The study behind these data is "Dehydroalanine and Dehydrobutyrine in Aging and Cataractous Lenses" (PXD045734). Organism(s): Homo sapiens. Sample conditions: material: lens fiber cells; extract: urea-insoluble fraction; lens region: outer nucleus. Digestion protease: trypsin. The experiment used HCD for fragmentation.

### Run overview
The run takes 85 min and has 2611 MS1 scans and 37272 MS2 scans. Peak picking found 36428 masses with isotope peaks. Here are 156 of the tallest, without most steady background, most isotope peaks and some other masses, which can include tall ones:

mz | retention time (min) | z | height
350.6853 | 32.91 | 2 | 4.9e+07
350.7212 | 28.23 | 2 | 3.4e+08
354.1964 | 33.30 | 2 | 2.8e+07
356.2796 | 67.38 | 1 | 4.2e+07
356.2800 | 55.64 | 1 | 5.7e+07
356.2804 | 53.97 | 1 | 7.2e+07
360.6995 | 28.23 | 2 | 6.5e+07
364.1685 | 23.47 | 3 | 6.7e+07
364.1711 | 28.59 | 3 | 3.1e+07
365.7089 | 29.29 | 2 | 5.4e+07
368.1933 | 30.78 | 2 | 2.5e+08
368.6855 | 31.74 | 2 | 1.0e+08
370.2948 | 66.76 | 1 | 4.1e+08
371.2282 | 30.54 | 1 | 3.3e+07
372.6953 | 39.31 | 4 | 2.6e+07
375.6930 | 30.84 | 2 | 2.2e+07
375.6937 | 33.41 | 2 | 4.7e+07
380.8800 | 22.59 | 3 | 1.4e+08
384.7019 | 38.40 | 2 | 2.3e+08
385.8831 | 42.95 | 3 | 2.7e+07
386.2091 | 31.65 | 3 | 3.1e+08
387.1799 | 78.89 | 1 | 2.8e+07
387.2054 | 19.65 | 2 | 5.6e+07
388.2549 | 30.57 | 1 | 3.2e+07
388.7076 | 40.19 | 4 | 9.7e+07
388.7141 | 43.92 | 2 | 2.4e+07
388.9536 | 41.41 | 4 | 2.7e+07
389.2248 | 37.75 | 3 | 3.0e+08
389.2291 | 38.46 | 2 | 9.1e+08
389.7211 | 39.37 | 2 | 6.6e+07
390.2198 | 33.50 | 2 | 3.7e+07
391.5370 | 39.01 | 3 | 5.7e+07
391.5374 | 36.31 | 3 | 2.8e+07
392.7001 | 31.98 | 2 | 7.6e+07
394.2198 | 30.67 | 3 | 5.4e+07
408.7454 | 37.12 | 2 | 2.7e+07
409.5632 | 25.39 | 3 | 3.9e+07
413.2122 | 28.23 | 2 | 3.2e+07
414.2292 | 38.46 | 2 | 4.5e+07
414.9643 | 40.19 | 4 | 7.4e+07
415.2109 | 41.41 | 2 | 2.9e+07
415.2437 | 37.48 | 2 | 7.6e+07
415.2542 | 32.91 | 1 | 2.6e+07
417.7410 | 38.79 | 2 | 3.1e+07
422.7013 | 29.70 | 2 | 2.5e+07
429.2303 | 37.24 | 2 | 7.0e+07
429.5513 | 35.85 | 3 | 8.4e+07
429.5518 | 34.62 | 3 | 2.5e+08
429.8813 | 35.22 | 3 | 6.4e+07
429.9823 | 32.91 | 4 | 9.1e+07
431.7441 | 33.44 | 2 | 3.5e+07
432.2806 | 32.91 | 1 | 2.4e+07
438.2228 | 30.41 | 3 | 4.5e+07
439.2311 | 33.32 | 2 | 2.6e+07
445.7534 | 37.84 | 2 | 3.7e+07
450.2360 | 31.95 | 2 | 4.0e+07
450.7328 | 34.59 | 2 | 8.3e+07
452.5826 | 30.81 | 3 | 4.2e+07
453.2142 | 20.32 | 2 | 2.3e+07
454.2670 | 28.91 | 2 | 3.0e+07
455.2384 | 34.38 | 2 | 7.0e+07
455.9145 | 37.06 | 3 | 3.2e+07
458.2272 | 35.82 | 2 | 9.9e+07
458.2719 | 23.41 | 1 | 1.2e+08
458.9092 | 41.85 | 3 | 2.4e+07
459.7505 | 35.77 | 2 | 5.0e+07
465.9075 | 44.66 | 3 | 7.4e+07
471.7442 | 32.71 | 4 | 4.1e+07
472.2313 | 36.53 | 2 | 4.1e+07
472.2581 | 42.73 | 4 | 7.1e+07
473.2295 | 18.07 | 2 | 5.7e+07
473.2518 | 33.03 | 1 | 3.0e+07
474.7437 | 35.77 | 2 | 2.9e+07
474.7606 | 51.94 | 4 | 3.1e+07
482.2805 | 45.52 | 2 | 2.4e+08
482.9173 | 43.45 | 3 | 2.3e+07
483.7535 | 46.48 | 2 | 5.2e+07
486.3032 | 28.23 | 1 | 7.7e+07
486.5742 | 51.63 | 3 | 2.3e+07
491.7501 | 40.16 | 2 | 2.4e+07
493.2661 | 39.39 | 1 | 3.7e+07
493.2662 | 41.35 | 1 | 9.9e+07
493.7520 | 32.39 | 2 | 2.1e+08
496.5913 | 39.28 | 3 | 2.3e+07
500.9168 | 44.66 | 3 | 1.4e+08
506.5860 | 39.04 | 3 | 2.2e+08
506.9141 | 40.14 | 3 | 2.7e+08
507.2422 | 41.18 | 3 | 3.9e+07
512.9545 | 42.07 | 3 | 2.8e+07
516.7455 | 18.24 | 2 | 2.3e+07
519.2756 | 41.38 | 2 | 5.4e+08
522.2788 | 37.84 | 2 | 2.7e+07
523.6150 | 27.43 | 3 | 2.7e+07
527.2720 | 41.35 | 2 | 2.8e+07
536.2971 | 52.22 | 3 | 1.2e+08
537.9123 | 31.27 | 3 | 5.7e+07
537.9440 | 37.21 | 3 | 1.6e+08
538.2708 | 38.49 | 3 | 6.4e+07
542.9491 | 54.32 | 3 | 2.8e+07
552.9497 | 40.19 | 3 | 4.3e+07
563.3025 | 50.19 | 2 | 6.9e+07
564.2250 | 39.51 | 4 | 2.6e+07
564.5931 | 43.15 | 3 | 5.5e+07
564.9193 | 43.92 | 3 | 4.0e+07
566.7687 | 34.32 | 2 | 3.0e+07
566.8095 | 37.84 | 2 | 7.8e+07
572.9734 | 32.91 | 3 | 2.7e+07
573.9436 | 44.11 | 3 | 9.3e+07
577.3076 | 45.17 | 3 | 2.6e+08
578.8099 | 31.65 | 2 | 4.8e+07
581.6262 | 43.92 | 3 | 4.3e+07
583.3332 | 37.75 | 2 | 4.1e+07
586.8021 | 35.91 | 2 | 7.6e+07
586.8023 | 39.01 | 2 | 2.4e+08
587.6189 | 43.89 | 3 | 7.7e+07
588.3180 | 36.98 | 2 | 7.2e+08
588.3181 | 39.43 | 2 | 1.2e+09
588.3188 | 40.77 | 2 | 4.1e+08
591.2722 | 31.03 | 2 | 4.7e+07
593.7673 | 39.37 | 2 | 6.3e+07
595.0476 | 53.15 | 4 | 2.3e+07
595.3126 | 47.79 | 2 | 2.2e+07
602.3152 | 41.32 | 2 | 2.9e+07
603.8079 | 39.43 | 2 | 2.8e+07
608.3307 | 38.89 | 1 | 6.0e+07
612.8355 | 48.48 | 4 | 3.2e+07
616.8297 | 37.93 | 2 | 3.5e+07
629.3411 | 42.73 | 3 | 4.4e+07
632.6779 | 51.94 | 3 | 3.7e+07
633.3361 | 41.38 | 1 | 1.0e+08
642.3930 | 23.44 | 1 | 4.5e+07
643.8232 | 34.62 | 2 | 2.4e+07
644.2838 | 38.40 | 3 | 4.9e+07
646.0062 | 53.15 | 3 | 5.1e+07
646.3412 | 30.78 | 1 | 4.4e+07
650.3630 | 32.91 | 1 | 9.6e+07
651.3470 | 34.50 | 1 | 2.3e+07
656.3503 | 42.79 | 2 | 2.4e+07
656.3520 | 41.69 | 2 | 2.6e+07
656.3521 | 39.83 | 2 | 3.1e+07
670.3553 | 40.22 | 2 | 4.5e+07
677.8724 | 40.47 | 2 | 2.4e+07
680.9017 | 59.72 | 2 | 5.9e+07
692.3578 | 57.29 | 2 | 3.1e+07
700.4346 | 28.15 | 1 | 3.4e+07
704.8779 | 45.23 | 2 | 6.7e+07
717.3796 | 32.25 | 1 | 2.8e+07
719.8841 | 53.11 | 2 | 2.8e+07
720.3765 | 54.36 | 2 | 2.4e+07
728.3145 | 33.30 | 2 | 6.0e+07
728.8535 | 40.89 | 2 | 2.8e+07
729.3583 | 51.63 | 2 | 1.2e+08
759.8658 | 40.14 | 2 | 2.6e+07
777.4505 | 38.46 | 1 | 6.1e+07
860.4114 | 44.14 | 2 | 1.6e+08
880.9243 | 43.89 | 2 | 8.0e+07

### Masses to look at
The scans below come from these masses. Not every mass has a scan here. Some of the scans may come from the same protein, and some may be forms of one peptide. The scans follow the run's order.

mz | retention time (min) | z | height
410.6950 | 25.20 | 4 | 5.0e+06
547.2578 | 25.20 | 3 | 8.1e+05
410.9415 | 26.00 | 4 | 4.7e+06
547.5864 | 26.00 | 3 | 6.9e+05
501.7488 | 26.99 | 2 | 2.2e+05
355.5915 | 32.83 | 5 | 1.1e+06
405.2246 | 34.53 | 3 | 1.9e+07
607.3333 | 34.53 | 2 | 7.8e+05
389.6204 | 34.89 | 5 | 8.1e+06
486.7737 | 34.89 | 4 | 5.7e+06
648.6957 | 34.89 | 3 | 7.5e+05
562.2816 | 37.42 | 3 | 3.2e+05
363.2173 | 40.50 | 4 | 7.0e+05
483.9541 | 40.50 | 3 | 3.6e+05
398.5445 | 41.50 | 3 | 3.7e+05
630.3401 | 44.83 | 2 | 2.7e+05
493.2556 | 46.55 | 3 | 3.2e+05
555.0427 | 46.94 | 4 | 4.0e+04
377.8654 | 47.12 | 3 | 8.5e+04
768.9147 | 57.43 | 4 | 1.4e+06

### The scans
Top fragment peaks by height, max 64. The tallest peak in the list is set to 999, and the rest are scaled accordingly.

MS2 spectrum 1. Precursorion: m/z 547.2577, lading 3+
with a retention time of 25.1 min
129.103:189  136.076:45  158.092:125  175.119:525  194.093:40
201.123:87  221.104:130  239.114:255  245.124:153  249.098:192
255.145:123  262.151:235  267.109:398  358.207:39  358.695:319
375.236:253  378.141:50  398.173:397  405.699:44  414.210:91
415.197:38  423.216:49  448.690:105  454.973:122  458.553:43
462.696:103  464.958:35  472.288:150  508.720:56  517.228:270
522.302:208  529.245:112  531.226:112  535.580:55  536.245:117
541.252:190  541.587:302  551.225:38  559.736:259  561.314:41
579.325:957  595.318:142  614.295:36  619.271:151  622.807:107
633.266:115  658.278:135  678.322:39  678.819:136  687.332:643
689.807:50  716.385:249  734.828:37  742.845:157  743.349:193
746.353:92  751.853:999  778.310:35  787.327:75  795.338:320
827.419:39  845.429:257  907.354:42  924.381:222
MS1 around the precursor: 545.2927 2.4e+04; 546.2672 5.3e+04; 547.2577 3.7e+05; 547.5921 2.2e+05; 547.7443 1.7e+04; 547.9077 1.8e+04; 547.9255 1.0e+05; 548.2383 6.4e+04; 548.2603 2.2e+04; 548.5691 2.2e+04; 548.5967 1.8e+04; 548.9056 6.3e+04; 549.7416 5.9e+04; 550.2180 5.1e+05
Suggested sequence: HEERQDEHGFISR
Estimated probability: 0.99
Protein: Alpha-crystallin B chain (CRYAB, P02511)
Labelled peaks: y12++ 751.853, y5 579.325, y11++ 687.332, y1 175.119, b2 267.109, b6++ 398.173, b6 795.338, y6++ 358.695, prec-NH3+++ 541.587, b9++ 559.736, y7 845.429, a2 239.114, y3 375.236, y6 716.385, y2 262.151, b7 924.381, y4 522.302, y12-NH3++ 743.349, b2-H2O 249.098, prec-H2O+++ 541.252, y12-H2O++ 742.845, y2-NH3 245.124, y11-NH3++ 678.819, y1-NH3 158.092, y9-NH3++ 536.245, b10++ 633.266, b8++ 531.226, y10++ 622.807, b7++ 462.696, y7-H2O++ 414.210, internal-IS 201.123, b3-H2O 378.141, b11++ 689.807, y7++ 423.216, b7-NH3 907.354, y5-H2O 561.314, y11-H2O++ 678.322, y7-H2O 827.419, y3-NH3 358.207, internal-EER 415.197, b9-NH3++ 551.225, y10-NH3++ 614.295, b6-NH3 778.310

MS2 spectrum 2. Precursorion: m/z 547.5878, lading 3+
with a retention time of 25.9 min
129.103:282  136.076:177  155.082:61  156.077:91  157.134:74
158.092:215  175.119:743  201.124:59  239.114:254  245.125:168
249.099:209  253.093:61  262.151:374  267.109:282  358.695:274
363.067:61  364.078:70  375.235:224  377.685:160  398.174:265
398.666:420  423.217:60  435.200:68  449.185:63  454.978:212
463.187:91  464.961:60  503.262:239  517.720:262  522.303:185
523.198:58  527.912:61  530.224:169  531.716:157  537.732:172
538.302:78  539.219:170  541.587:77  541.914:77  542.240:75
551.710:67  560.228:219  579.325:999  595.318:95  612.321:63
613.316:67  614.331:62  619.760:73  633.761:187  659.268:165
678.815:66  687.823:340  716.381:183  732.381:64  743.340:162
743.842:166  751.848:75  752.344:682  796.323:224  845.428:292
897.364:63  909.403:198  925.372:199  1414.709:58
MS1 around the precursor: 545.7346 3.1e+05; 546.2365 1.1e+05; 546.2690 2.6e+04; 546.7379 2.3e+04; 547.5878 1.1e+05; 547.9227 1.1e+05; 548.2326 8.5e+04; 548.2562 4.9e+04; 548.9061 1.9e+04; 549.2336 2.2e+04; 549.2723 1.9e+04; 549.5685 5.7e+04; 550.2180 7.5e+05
Compared with scan 1, the neutral mass is about 0.99 Da heavier. Recurring here: scan 1's y2, y3, y4, y5, y6, y6++, y7 and y7++. Shifted by that mass, divided by the ion's charge: that scan's b6 to 796.323, b6++ to 398.666, b7 to 925.372, b7++ to 463.187, b8++ to 531.716.
Suggested sequence: HEERQ(+0.98)DEHGFISR
Estimated probability: 0.90
Protein: Alpha-crystallin B chain (CRYAB, P02511)
Labelled peaks: y5 579.325, y1 175.119, y12++ 752.344, b6++ 398.666, y2 262.151, y11++ 687.823, y7 845.428, b2 267.109, y6++ 358.695, a2 239.114, y3 375.235, b6 796.323, b9++ 560.228, y1-NH3 158.092, b2-H2O 249.099, b7 925.372, b10++ 633.761, y4 522.303, y6 716.381, internal-ERQ(+0.98)D 530.224, y2-NH3 245.125, y12-H2O++ iso1 743.842, y12-H2O++ 743.340, b8++ 531.716, b7++ 463.187, prec-H2O+++ 541.587, prec-NH3+++ 541.914, b9-NH3++ 551.710, y11-H2O++ 678.815, y7++ 423.217, internal-IS 201.124, b8-NH3++ 523.198

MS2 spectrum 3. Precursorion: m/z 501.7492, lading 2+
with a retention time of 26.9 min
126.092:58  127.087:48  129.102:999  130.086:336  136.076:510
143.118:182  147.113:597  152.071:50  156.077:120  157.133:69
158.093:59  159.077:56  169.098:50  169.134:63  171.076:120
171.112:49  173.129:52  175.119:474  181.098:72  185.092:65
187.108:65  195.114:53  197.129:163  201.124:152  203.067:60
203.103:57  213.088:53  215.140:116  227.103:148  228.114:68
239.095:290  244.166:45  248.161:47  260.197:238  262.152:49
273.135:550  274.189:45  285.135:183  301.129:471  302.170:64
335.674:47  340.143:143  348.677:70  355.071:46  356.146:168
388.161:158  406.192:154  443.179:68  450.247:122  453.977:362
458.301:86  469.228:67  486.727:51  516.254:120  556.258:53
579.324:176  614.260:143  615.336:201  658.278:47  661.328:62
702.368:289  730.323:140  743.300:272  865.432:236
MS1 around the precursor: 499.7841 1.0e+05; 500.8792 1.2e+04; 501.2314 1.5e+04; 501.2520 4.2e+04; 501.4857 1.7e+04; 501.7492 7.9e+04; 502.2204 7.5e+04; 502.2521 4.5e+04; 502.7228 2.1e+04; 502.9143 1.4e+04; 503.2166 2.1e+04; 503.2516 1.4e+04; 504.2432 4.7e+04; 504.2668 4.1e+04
Suggested sequence: H(+15.99)FSPEELK
Estimated probability: 0.30
Protein: Alpha-crystallin B chain (CRYAB, P02511), if the peptide is right
Labelled peaks: y1-H2O 129.102, y1 147.113, a2 273.135, b2 301.129, y1-NH3 130.086, y6 702.368, b6 743.300, y2 260.197, y5 615.336, internal-PEE 356.146, b3 388.161, b5 614.260, internal-SPEE 443.179, internal-PEEL 469.228

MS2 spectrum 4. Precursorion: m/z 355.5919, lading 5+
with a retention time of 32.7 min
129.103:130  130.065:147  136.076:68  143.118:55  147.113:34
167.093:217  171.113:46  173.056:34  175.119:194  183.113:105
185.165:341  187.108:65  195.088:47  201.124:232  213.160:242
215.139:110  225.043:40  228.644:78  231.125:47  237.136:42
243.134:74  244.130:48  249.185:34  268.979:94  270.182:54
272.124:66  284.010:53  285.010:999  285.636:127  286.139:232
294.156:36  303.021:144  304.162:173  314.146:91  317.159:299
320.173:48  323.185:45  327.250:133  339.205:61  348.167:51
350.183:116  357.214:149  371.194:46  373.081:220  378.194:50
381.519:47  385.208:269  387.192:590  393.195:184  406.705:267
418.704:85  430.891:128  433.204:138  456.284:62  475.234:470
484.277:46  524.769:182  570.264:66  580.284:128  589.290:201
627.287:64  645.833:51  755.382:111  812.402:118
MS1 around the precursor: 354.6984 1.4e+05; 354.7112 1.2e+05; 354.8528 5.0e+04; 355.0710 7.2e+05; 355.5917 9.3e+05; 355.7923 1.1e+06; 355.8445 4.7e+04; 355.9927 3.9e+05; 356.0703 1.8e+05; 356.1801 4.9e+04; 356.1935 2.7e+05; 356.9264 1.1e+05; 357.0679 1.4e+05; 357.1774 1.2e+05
Suggested sequence: VLGDVIEVHGKH(+57.02)EER
Estimated probability: 0.40
Close rivals: VLGDVIEVHGK(+57.02)HEER 0.30
The doubt is over which residue is modified.
Protein: Alpha-crystallin B chain (CRYAB, P02511), if the peptide is right
Labelled peaks (first sequence): y7++ 475.234, a2 185.165, y7+++ 317.159, b4 385.208, y6++ 406.705, b2 213.160, internal-LGD 286.139, internal-HG-CO 167.093, y9++ 589.290, y1 175.119, y9+++ 393.195, y8++ 524.769, y2 304.162, a4 357.214, y3 433.204, y9-H2O++ 580.284, y10+++ 430.891, y6 812.402, y8+++ 350.183, y5 755.382, internal-IE-CO 215.139, y4++ 314.146, internal-IE 243.134, internal-GDV 272.124, y4 627.287, a5 456.284, internal-LG-CO 143.118, b3 270.182, y10++ 645.833, y5++ 378.194, internal-HG 195.088, internal-LG 171.113, b5 484.277, internal-KH(+57.02) 323.185, internal-VH 237.136, internal-VHG 294.156, internal-GD 173.056

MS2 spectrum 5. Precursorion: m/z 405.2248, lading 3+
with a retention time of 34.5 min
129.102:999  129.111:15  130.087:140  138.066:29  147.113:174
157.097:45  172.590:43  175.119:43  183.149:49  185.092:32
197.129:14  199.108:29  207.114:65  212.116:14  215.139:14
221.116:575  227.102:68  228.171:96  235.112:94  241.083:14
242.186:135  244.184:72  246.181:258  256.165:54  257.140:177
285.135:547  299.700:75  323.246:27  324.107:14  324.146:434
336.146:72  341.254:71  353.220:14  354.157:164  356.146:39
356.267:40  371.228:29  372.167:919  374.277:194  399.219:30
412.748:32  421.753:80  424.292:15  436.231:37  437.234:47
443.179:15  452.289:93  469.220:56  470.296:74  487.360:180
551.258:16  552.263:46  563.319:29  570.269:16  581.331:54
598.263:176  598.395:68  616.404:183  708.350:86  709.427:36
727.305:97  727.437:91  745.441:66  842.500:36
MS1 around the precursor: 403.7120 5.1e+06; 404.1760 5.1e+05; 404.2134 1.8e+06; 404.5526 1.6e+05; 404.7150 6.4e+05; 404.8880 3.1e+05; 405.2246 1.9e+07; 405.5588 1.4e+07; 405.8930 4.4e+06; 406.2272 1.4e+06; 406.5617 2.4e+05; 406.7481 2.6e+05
Suggested sequence: HFSPEELKVK
Estimated probability: 0.99
Protein: Alpha-crystallin B chain (CRYAB, P02511)
Labelled peaks: y1-H2O 129.102, b3 372.167, b2 285.135, y2 246.181, y3 374.277, y5 616.404, y4 487.360, a2 257.140, b5 598.263, y1 147.113, b3-H2O 354.157, y1-NH3 130.087, internal-LK 242.186, b6 727.305, y2-H2O 228.171, b4++ 235.112, y6-H2O 727.437, y7++ 421.753, y5-H2O++ 299.700, internal-ELKV 470.296, y4++ 244.184, internal-LKV 341.254, internal-PE 227.102, y5-H2O 598.395, y6 745.441, b4 469.220, internal-SP-CO 157.097, y3-H2O 356.267, internal-PEE 356.146, y7 842.500, y7-H2O++ 412.748, internal-SP 185.092, prec-H2O+++ 399.219, internal-ELK 371.228, internal-PE-CO 199.108, a5 570.269, internal-SPEE 443.179, internal-ELK-H2O 353.220

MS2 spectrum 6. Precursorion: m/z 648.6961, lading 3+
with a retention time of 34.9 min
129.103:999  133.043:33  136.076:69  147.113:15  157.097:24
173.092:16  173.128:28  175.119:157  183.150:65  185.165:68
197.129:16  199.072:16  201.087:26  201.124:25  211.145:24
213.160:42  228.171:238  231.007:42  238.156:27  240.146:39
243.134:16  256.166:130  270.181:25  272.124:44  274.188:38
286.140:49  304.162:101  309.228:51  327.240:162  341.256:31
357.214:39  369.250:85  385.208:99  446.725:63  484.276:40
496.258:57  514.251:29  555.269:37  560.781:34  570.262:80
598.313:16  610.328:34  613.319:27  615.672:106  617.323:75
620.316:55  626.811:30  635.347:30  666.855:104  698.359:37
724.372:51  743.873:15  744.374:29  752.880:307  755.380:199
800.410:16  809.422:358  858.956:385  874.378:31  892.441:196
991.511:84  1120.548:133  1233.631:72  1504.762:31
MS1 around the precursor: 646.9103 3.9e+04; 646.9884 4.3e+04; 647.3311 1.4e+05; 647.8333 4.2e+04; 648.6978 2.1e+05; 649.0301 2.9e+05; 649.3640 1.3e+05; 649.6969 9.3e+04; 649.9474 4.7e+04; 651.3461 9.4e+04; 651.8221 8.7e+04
Suggested sequence: VKVLGDVIEVHGKHEER
Estimated probability: 0.99
Protein: Alpha-crystallin B chain (CRYAB, P02511)
Labelled peaks: y15++ 858.956, y14++ 809.422, y13++ 752.880, b2 228.171, y6 755.380, y7 892.441, b3 327.240, y1 175.119, y9 1120.548, y16+++ 615.672, y11++ 666.855, y2 304.162, internal-VLGD 385.208, y8 991.511, y4 570.262, y10++ 617.323, y10 1233.631, internal-VL-CO 185.165, y7++ 446.725, y8++ 496.258, y12++ 724.372, b3-H2O 309.228, internal-LGD 286.140, internal-GDV 272.124, internal-VL 213.160, y5 698.359, y9++ 560.781, internal-KVL 341.256, y13 1504.762, y13-NH3++ 744.374, internal-VLG 270.181, b2-NH3 211.145, y14-H2O++ 800.410, internal-IE 243.134, y13-H2O++ 743.873

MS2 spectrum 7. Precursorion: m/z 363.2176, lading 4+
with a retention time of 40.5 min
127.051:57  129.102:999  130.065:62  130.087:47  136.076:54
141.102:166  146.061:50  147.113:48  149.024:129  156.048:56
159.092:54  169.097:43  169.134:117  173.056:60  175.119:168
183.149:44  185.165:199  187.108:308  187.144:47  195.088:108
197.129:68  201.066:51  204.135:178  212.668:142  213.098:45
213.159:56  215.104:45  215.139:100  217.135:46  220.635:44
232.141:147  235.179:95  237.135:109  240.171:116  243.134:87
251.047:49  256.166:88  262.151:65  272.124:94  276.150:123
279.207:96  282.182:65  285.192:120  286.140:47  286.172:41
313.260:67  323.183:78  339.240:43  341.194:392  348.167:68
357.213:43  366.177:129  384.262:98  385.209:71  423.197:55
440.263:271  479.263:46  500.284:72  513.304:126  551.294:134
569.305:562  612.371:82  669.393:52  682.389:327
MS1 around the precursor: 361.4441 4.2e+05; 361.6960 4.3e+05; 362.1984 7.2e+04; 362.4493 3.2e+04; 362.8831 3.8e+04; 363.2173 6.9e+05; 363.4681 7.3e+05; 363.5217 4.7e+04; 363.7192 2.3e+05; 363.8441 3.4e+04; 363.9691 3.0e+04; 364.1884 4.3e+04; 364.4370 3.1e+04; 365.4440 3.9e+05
Suggested sequence: (+57.02)-VKVLGDVIEVHGK
Estimated probability: 0.55
Close rivals: VK(+57.02)VLGDVIEVHGK 0.15
The doubt is over which residue is modified.
Protein: Alpha-crystallin B chain (CRYAB, P02511), if the peptide is right
Labelled peaks (first sequence): a1 129.102, y5 569.305, y3 341.194, y6 682.389, y2-NH3 187.108, y4 440.263, internal-VL-CO 185.165, y2 204.135, y5-H2O 551.294, internal-EVH 366.177, y5-H2O++ 276.150, b2 285.192, b4-H2O++ 240.171, internal-VH 237.135, internal-HG 195.088, internal-IE-CO 215.139, b3 384.262, internal-GDV 272.124, internal-IE 243.134, y3-H2O 323.183, internal-VLGD 385.209, internal-EVH-H2O 348.167, internal-GD 173.056, internal-VL 213.159, internal-EVHG 423.197, b6 669.393, y1 147.113, y1-NH3 130.087, internal-LGD 286.140, internal-IEVH 479.263, internal-DV 215.104, y4++ 220.635

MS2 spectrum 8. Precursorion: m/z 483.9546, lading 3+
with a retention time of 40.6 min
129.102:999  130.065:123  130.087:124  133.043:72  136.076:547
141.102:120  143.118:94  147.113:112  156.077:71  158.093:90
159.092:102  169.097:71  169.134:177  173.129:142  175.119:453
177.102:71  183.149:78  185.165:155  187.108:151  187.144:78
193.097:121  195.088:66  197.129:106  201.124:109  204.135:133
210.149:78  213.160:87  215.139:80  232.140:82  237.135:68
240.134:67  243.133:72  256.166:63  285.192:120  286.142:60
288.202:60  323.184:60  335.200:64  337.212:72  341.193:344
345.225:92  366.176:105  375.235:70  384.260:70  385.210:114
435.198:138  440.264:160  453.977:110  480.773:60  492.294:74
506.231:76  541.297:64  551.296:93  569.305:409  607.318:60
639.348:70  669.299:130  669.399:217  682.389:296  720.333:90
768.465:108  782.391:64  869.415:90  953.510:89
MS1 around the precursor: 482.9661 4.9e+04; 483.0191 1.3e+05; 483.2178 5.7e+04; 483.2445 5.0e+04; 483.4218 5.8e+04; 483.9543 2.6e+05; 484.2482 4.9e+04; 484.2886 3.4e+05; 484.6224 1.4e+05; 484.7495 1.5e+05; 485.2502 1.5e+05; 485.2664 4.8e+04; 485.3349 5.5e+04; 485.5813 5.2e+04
Suggested sequence: (+57.02)-VKVLGDVIEVHGK
Estimated probability: 0.45
Close rivals: VK(+57.02)VLGDVIEVHGK 0.25
The doubt is over which residue is modified.
Protein: Alpha-crystallin B chain (CRYAB, P02511), if the peptide is right
Labelled peaks (first sequence): a1 129.102, y5 569.305, y3 341.193, y6 682.389, b6 669.399, y4 440.264, internal-VL-CO 185.165, y2-NH3 187.108, y2 204.135, y1-NH3 130.087, b2 285.192, internal-VLGD 385.210, y1 147.113, b7 768.465, internal-EVH 366.176, y5-H2O 551.296, y9 953.510, internal-VL 213.160, internal-IE-CO 215.139, internal-IE 243.133, b3 384.260, internal-VH 237.135, internal-HG 195.088, b6++ 335.200, internal-LGD 286.142, y3-H2O 323.184

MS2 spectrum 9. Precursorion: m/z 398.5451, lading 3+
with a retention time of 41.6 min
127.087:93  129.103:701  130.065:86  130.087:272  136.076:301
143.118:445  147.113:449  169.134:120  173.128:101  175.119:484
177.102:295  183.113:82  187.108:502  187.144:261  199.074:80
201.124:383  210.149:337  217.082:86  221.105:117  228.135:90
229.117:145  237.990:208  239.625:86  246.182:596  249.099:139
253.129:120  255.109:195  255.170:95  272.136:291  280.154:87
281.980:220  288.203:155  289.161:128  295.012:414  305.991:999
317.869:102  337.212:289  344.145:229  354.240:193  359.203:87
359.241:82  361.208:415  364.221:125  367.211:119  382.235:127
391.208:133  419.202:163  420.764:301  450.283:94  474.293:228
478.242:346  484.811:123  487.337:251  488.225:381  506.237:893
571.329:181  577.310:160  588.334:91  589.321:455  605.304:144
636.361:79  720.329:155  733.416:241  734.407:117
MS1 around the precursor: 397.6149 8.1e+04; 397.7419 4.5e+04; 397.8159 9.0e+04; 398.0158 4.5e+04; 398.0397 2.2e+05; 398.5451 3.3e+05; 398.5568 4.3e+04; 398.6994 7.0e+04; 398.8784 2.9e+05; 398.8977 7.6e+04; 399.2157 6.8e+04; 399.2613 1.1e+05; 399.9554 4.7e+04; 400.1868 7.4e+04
Suggested sequence: DRFSVN(+0.98)LDVK
Estimated probability: 0.99
Protein: Alpha-crystallin B chain (CRYAB, P02511)
Labelled peaks: b4 506.237, y1-H2O 129.103, y2 246.182, y5 589.321, y1 147.113, y3 361.208, b4-H2O 488.225, a4 478.242, b2 272.136, y1-NH3 130.087, internal-N(+0.98)LD 344.145, y4 474.293, b2-NH3 255.109, b3 419.202, a5 577.310, b6 720.329, b5 605.304, a3 391.208

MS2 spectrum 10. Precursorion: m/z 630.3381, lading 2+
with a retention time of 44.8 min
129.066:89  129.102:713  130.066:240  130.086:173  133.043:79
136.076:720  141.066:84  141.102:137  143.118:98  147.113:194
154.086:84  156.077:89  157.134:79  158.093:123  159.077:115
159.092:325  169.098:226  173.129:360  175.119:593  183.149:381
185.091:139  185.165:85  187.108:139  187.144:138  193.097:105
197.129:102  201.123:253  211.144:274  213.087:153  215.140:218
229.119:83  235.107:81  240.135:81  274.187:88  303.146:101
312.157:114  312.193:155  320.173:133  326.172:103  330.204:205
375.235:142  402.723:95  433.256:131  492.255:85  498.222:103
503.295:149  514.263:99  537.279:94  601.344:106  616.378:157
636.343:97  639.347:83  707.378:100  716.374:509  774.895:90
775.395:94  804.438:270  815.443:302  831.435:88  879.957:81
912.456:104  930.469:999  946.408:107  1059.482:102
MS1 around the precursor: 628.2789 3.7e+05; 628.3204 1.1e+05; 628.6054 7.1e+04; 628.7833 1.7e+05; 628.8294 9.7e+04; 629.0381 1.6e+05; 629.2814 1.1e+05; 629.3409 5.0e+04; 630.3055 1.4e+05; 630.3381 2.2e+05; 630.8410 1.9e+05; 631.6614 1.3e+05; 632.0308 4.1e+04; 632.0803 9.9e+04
Suggested sequence: YRIPADVDPLT
Estimated probability: 0.99
Protein: Alpha-crystallin B chain (CRYAB, P02511)
Labelled peaks: b8 930.469, immonium Y 136.076, b6 716.374, b7 815.443, y2-H2O 215.140, y3 330.204, y3-H2O 312.193, b2 320.173, b3 433.256, internal-VDP 312.157, b5 601.344, b8-H2O 912.456, internal-DPL 326.172, internal-PADVD 498.222, b2-NH3 303.146, b9++ 514.263

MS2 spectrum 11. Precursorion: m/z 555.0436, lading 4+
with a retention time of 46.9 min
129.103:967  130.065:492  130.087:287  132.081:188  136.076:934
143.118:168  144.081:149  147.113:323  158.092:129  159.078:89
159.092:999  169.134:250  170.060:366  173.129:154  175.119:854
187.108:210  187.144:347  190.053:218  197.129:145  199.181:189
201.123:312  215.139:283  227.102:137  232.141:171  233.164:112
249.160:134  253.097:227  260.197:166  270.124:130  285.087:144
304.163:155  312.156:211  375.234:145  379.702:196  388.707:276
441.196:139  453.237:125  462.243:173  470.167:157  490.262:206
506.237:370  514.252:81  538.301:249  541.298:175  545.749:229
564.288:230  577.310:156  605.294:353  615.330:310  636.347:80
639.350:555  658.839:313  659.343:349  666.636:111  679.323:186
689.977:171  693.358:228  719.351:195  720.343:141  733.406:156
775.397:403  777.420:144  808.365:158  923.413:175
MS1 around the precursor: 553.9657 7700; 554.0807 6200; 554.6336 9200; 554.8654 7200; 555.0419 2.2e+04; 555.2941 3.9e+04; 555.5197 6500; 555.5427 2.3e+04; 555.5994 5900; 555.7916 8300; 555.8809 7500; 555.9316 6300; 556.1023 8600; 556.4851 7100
Suggested sequence: DRFSVNLDVKH(+57.02)FSPEELK
Estimated probability: 0.15
Close rivals: DRFSVNLDVK(+57.02)HFSPEELK 0.10; DRFSVNLD(+57.02)VKHFSPEELK 0.10
The doubt is over which residue is modified.
Protein: Alpha-crystallin B chain (CRYAB, P02511), if the peptide is right
Labelled peaks (first sequence): y1-H2O 129.103, b4 506.237, y1 147.113, y5 615.330, y1-NH3 130.087, y11++ 693.358, b6 719.351, y2 260.197, y9-H2O++ 577.310

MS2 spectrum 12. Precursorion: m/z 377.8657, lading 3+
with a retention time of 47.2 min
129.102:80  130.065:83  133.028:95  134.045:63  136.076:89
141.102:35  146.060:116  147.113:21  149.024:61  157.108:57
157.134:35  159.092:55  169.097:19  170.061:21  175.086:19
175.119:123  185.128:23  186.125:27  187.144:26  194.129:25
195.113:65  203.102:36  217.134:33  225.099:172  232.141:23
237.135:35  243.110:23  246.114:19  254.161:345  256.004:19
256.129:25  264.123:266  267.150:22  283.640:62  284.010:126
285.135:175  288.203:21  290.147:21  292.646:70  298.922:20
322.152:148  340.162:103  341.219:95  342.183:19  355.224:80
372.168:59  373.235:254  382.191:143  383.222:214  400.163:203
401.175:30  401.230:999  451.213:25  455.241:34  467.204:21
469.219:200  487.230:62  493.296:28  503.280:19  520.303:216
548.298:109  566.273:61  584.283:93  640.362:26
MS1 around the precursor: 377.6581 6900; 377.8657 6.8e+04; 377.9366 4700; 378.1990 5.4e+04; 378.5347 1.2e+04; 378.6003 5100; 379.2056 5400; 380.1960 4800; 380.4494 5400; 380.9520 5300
Suggested sequence: RPFFPFHSP
Estimated probability: 0.99
Protein: Alpha-crystallin B chain (CRYAB, P02511)
Labelled peaks: b3 401.230, b2 254.161, a3 373.235, a4 520.303, b3-H2O 383.222, y4-H2O 469.219, internal-FH 285.135, internal-HS 225.099, y3-H2O 322.152, b4 548.298, y3 340.162, y5 584.283, y5++ 292.646, y4 487.230, y5-H2O++ 283.640, y5-H2O 566.273, internal-FHS 372.168, y2 203.102, b2-NH3 237.135

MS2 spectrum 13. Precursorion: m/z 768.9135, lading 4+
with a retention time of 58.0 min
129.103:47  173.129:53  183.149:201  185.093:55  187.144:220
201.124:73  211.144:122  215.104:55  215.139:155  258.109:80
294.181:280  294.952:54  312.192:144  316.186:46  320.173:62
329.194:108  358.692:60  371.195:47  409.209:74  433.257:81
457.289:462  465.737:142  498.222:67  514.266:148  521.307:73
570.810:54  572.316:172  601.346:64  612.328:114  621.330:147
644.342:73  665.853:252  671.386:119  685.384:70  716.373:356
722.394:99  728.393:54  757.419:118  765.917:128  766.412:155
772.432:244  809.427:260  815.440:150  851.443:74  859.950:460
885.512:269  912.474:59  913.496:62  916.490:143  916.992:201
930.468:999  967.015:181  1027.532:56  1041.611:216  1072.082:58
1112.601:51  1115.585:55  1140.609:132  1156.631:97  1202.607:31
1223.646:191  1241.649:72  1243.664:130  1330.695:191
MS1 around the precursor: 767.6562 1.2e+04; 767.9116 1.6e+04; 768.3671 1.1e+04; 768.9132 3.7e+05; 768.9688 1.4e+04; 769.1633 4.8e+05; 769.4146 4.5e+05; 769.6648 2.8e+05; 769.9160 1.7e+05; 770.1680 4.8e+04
Compared with scan 10, the neutral mass is about 1812.96 Da heavier. The peaks in common include scan 10's b2, b3, b5, b6, b7, b8 and b9++.
Suggested sequence: YRIPADVDPLTITSSLSSDGVLTVN(+0.98)GPRK
Estimated probability: 0.99
Protein: Alpha-crystallin B chain (CRYAB, P02511)
Labelled peaks: b8 930.468, y4 457.289, y17++ 859.950, b6 716.373, internal-PLT-H2O 294.181, y8 885.512, y16++ 809.427, y13++ 665.853, y7 772.432, internal-LT-CO 187.144, y10 1041.611, internal-IP-CO 183.149, y18++ iso1 916.992, y13 1330.695, b11-H2O 1223.646, y19++ 967.015, y5 572.316, internal-LT 215.139, y15++ iso1 766.412, b7 815.440, b9++ 514.266, b11++ 621.330, internal-PLT 312.192, y18++ 916.490, b8++ 465.737, b10 1140.609, y12 1243.664, y15++ 765.917, internal-IP 211.144, y6 671.386, b11-H2O++ 612.328, y14++ 722.394, y11 1156.631, b3 433.257, y17-NH3++ 851.443, internal-SL 201.124, y10++ 521.307, b11 1241.649, internal-PADVD 498.222, b5 601.346, b2 320.173, b6++ 358.692, y21++ 1072.082, b9 1027.532, internal-DV 215.104, b10++ 570.810, b13++ 728.393, internal-SL-CO 173.129, y1-H2O 129.103, internal-TIT 316.186

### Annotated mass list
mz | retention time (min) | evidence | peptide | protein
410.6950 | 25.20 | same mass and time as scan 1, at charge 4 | HEERQDEHGFISR | CRYAB
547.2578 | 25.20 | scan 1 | HEERQDEHGFISR | CRYAB
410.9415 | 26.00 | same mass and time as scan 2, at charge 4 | HEERQ(+0.98)DEHGFISR | CRYAB
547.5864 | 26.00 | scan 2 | HEERQ(+0.98)DEHGFISR | CRYAB
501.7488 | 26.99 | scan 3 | H(+15.99)FSPEELK (only a guess) | CRYAB, if the peptide is right
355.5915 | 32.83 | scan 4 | VLGDVIEVHGKH(+57.02)EER (only a guess) | CRYAB, if the peptide is right
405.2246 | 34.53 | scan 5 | HFSPEELKVK | CRYAB
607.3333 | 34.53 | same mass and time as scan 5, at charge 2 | HFSPEELKVK | CRYAB
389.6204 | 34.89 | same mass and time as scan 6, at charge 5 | VKVLGDVIEVHGKHEER | CRYAB
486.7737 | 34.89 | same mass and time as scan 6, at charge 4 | VKVLGDVIEVHGKHEER | CRYAB
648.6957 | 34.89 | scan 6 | VKVLGDVIEVHGKHEER | CRYAB
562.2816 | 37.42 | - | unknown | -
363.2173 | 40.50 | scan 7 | (+57.02)-VKVLGDVIEVHGK (uncertain) | CRYAB, if the peptide is right
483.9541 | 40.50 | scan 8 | (+57.02)-VKVLGDVIEVHGK (only a guess) | CRYAB, if the peptide is right
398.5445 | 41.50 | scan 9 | DRFSVN(+0.98)LDVK | CRYAB
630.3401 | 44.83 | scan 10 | YRIPADVDPLT | CRYAB
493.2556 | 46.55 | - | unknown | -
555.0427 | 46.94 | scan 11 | DRFSVNLDVKH(+57.02)FSPEELK (only a guess) | CRYAB, if the peptide is right
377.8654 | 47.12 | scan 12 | RPFFPFHSP | CRYAB
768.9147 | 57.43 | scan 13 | YRIPADVDPLTITSSLSSDGVLTVN(+0.98)GPRK | CRYAB

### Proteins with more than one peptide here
- Scans 1, 2, 5, 6, 9, 10, 12 and 13: 7 peptides of Alpha-crystallin B chain (CRYAB, P02511). These scans cover residues 12-20, 73-116 and 122-150 of its 175 residues. Scans 3, 4, 7, 8 and 11 may belong here too.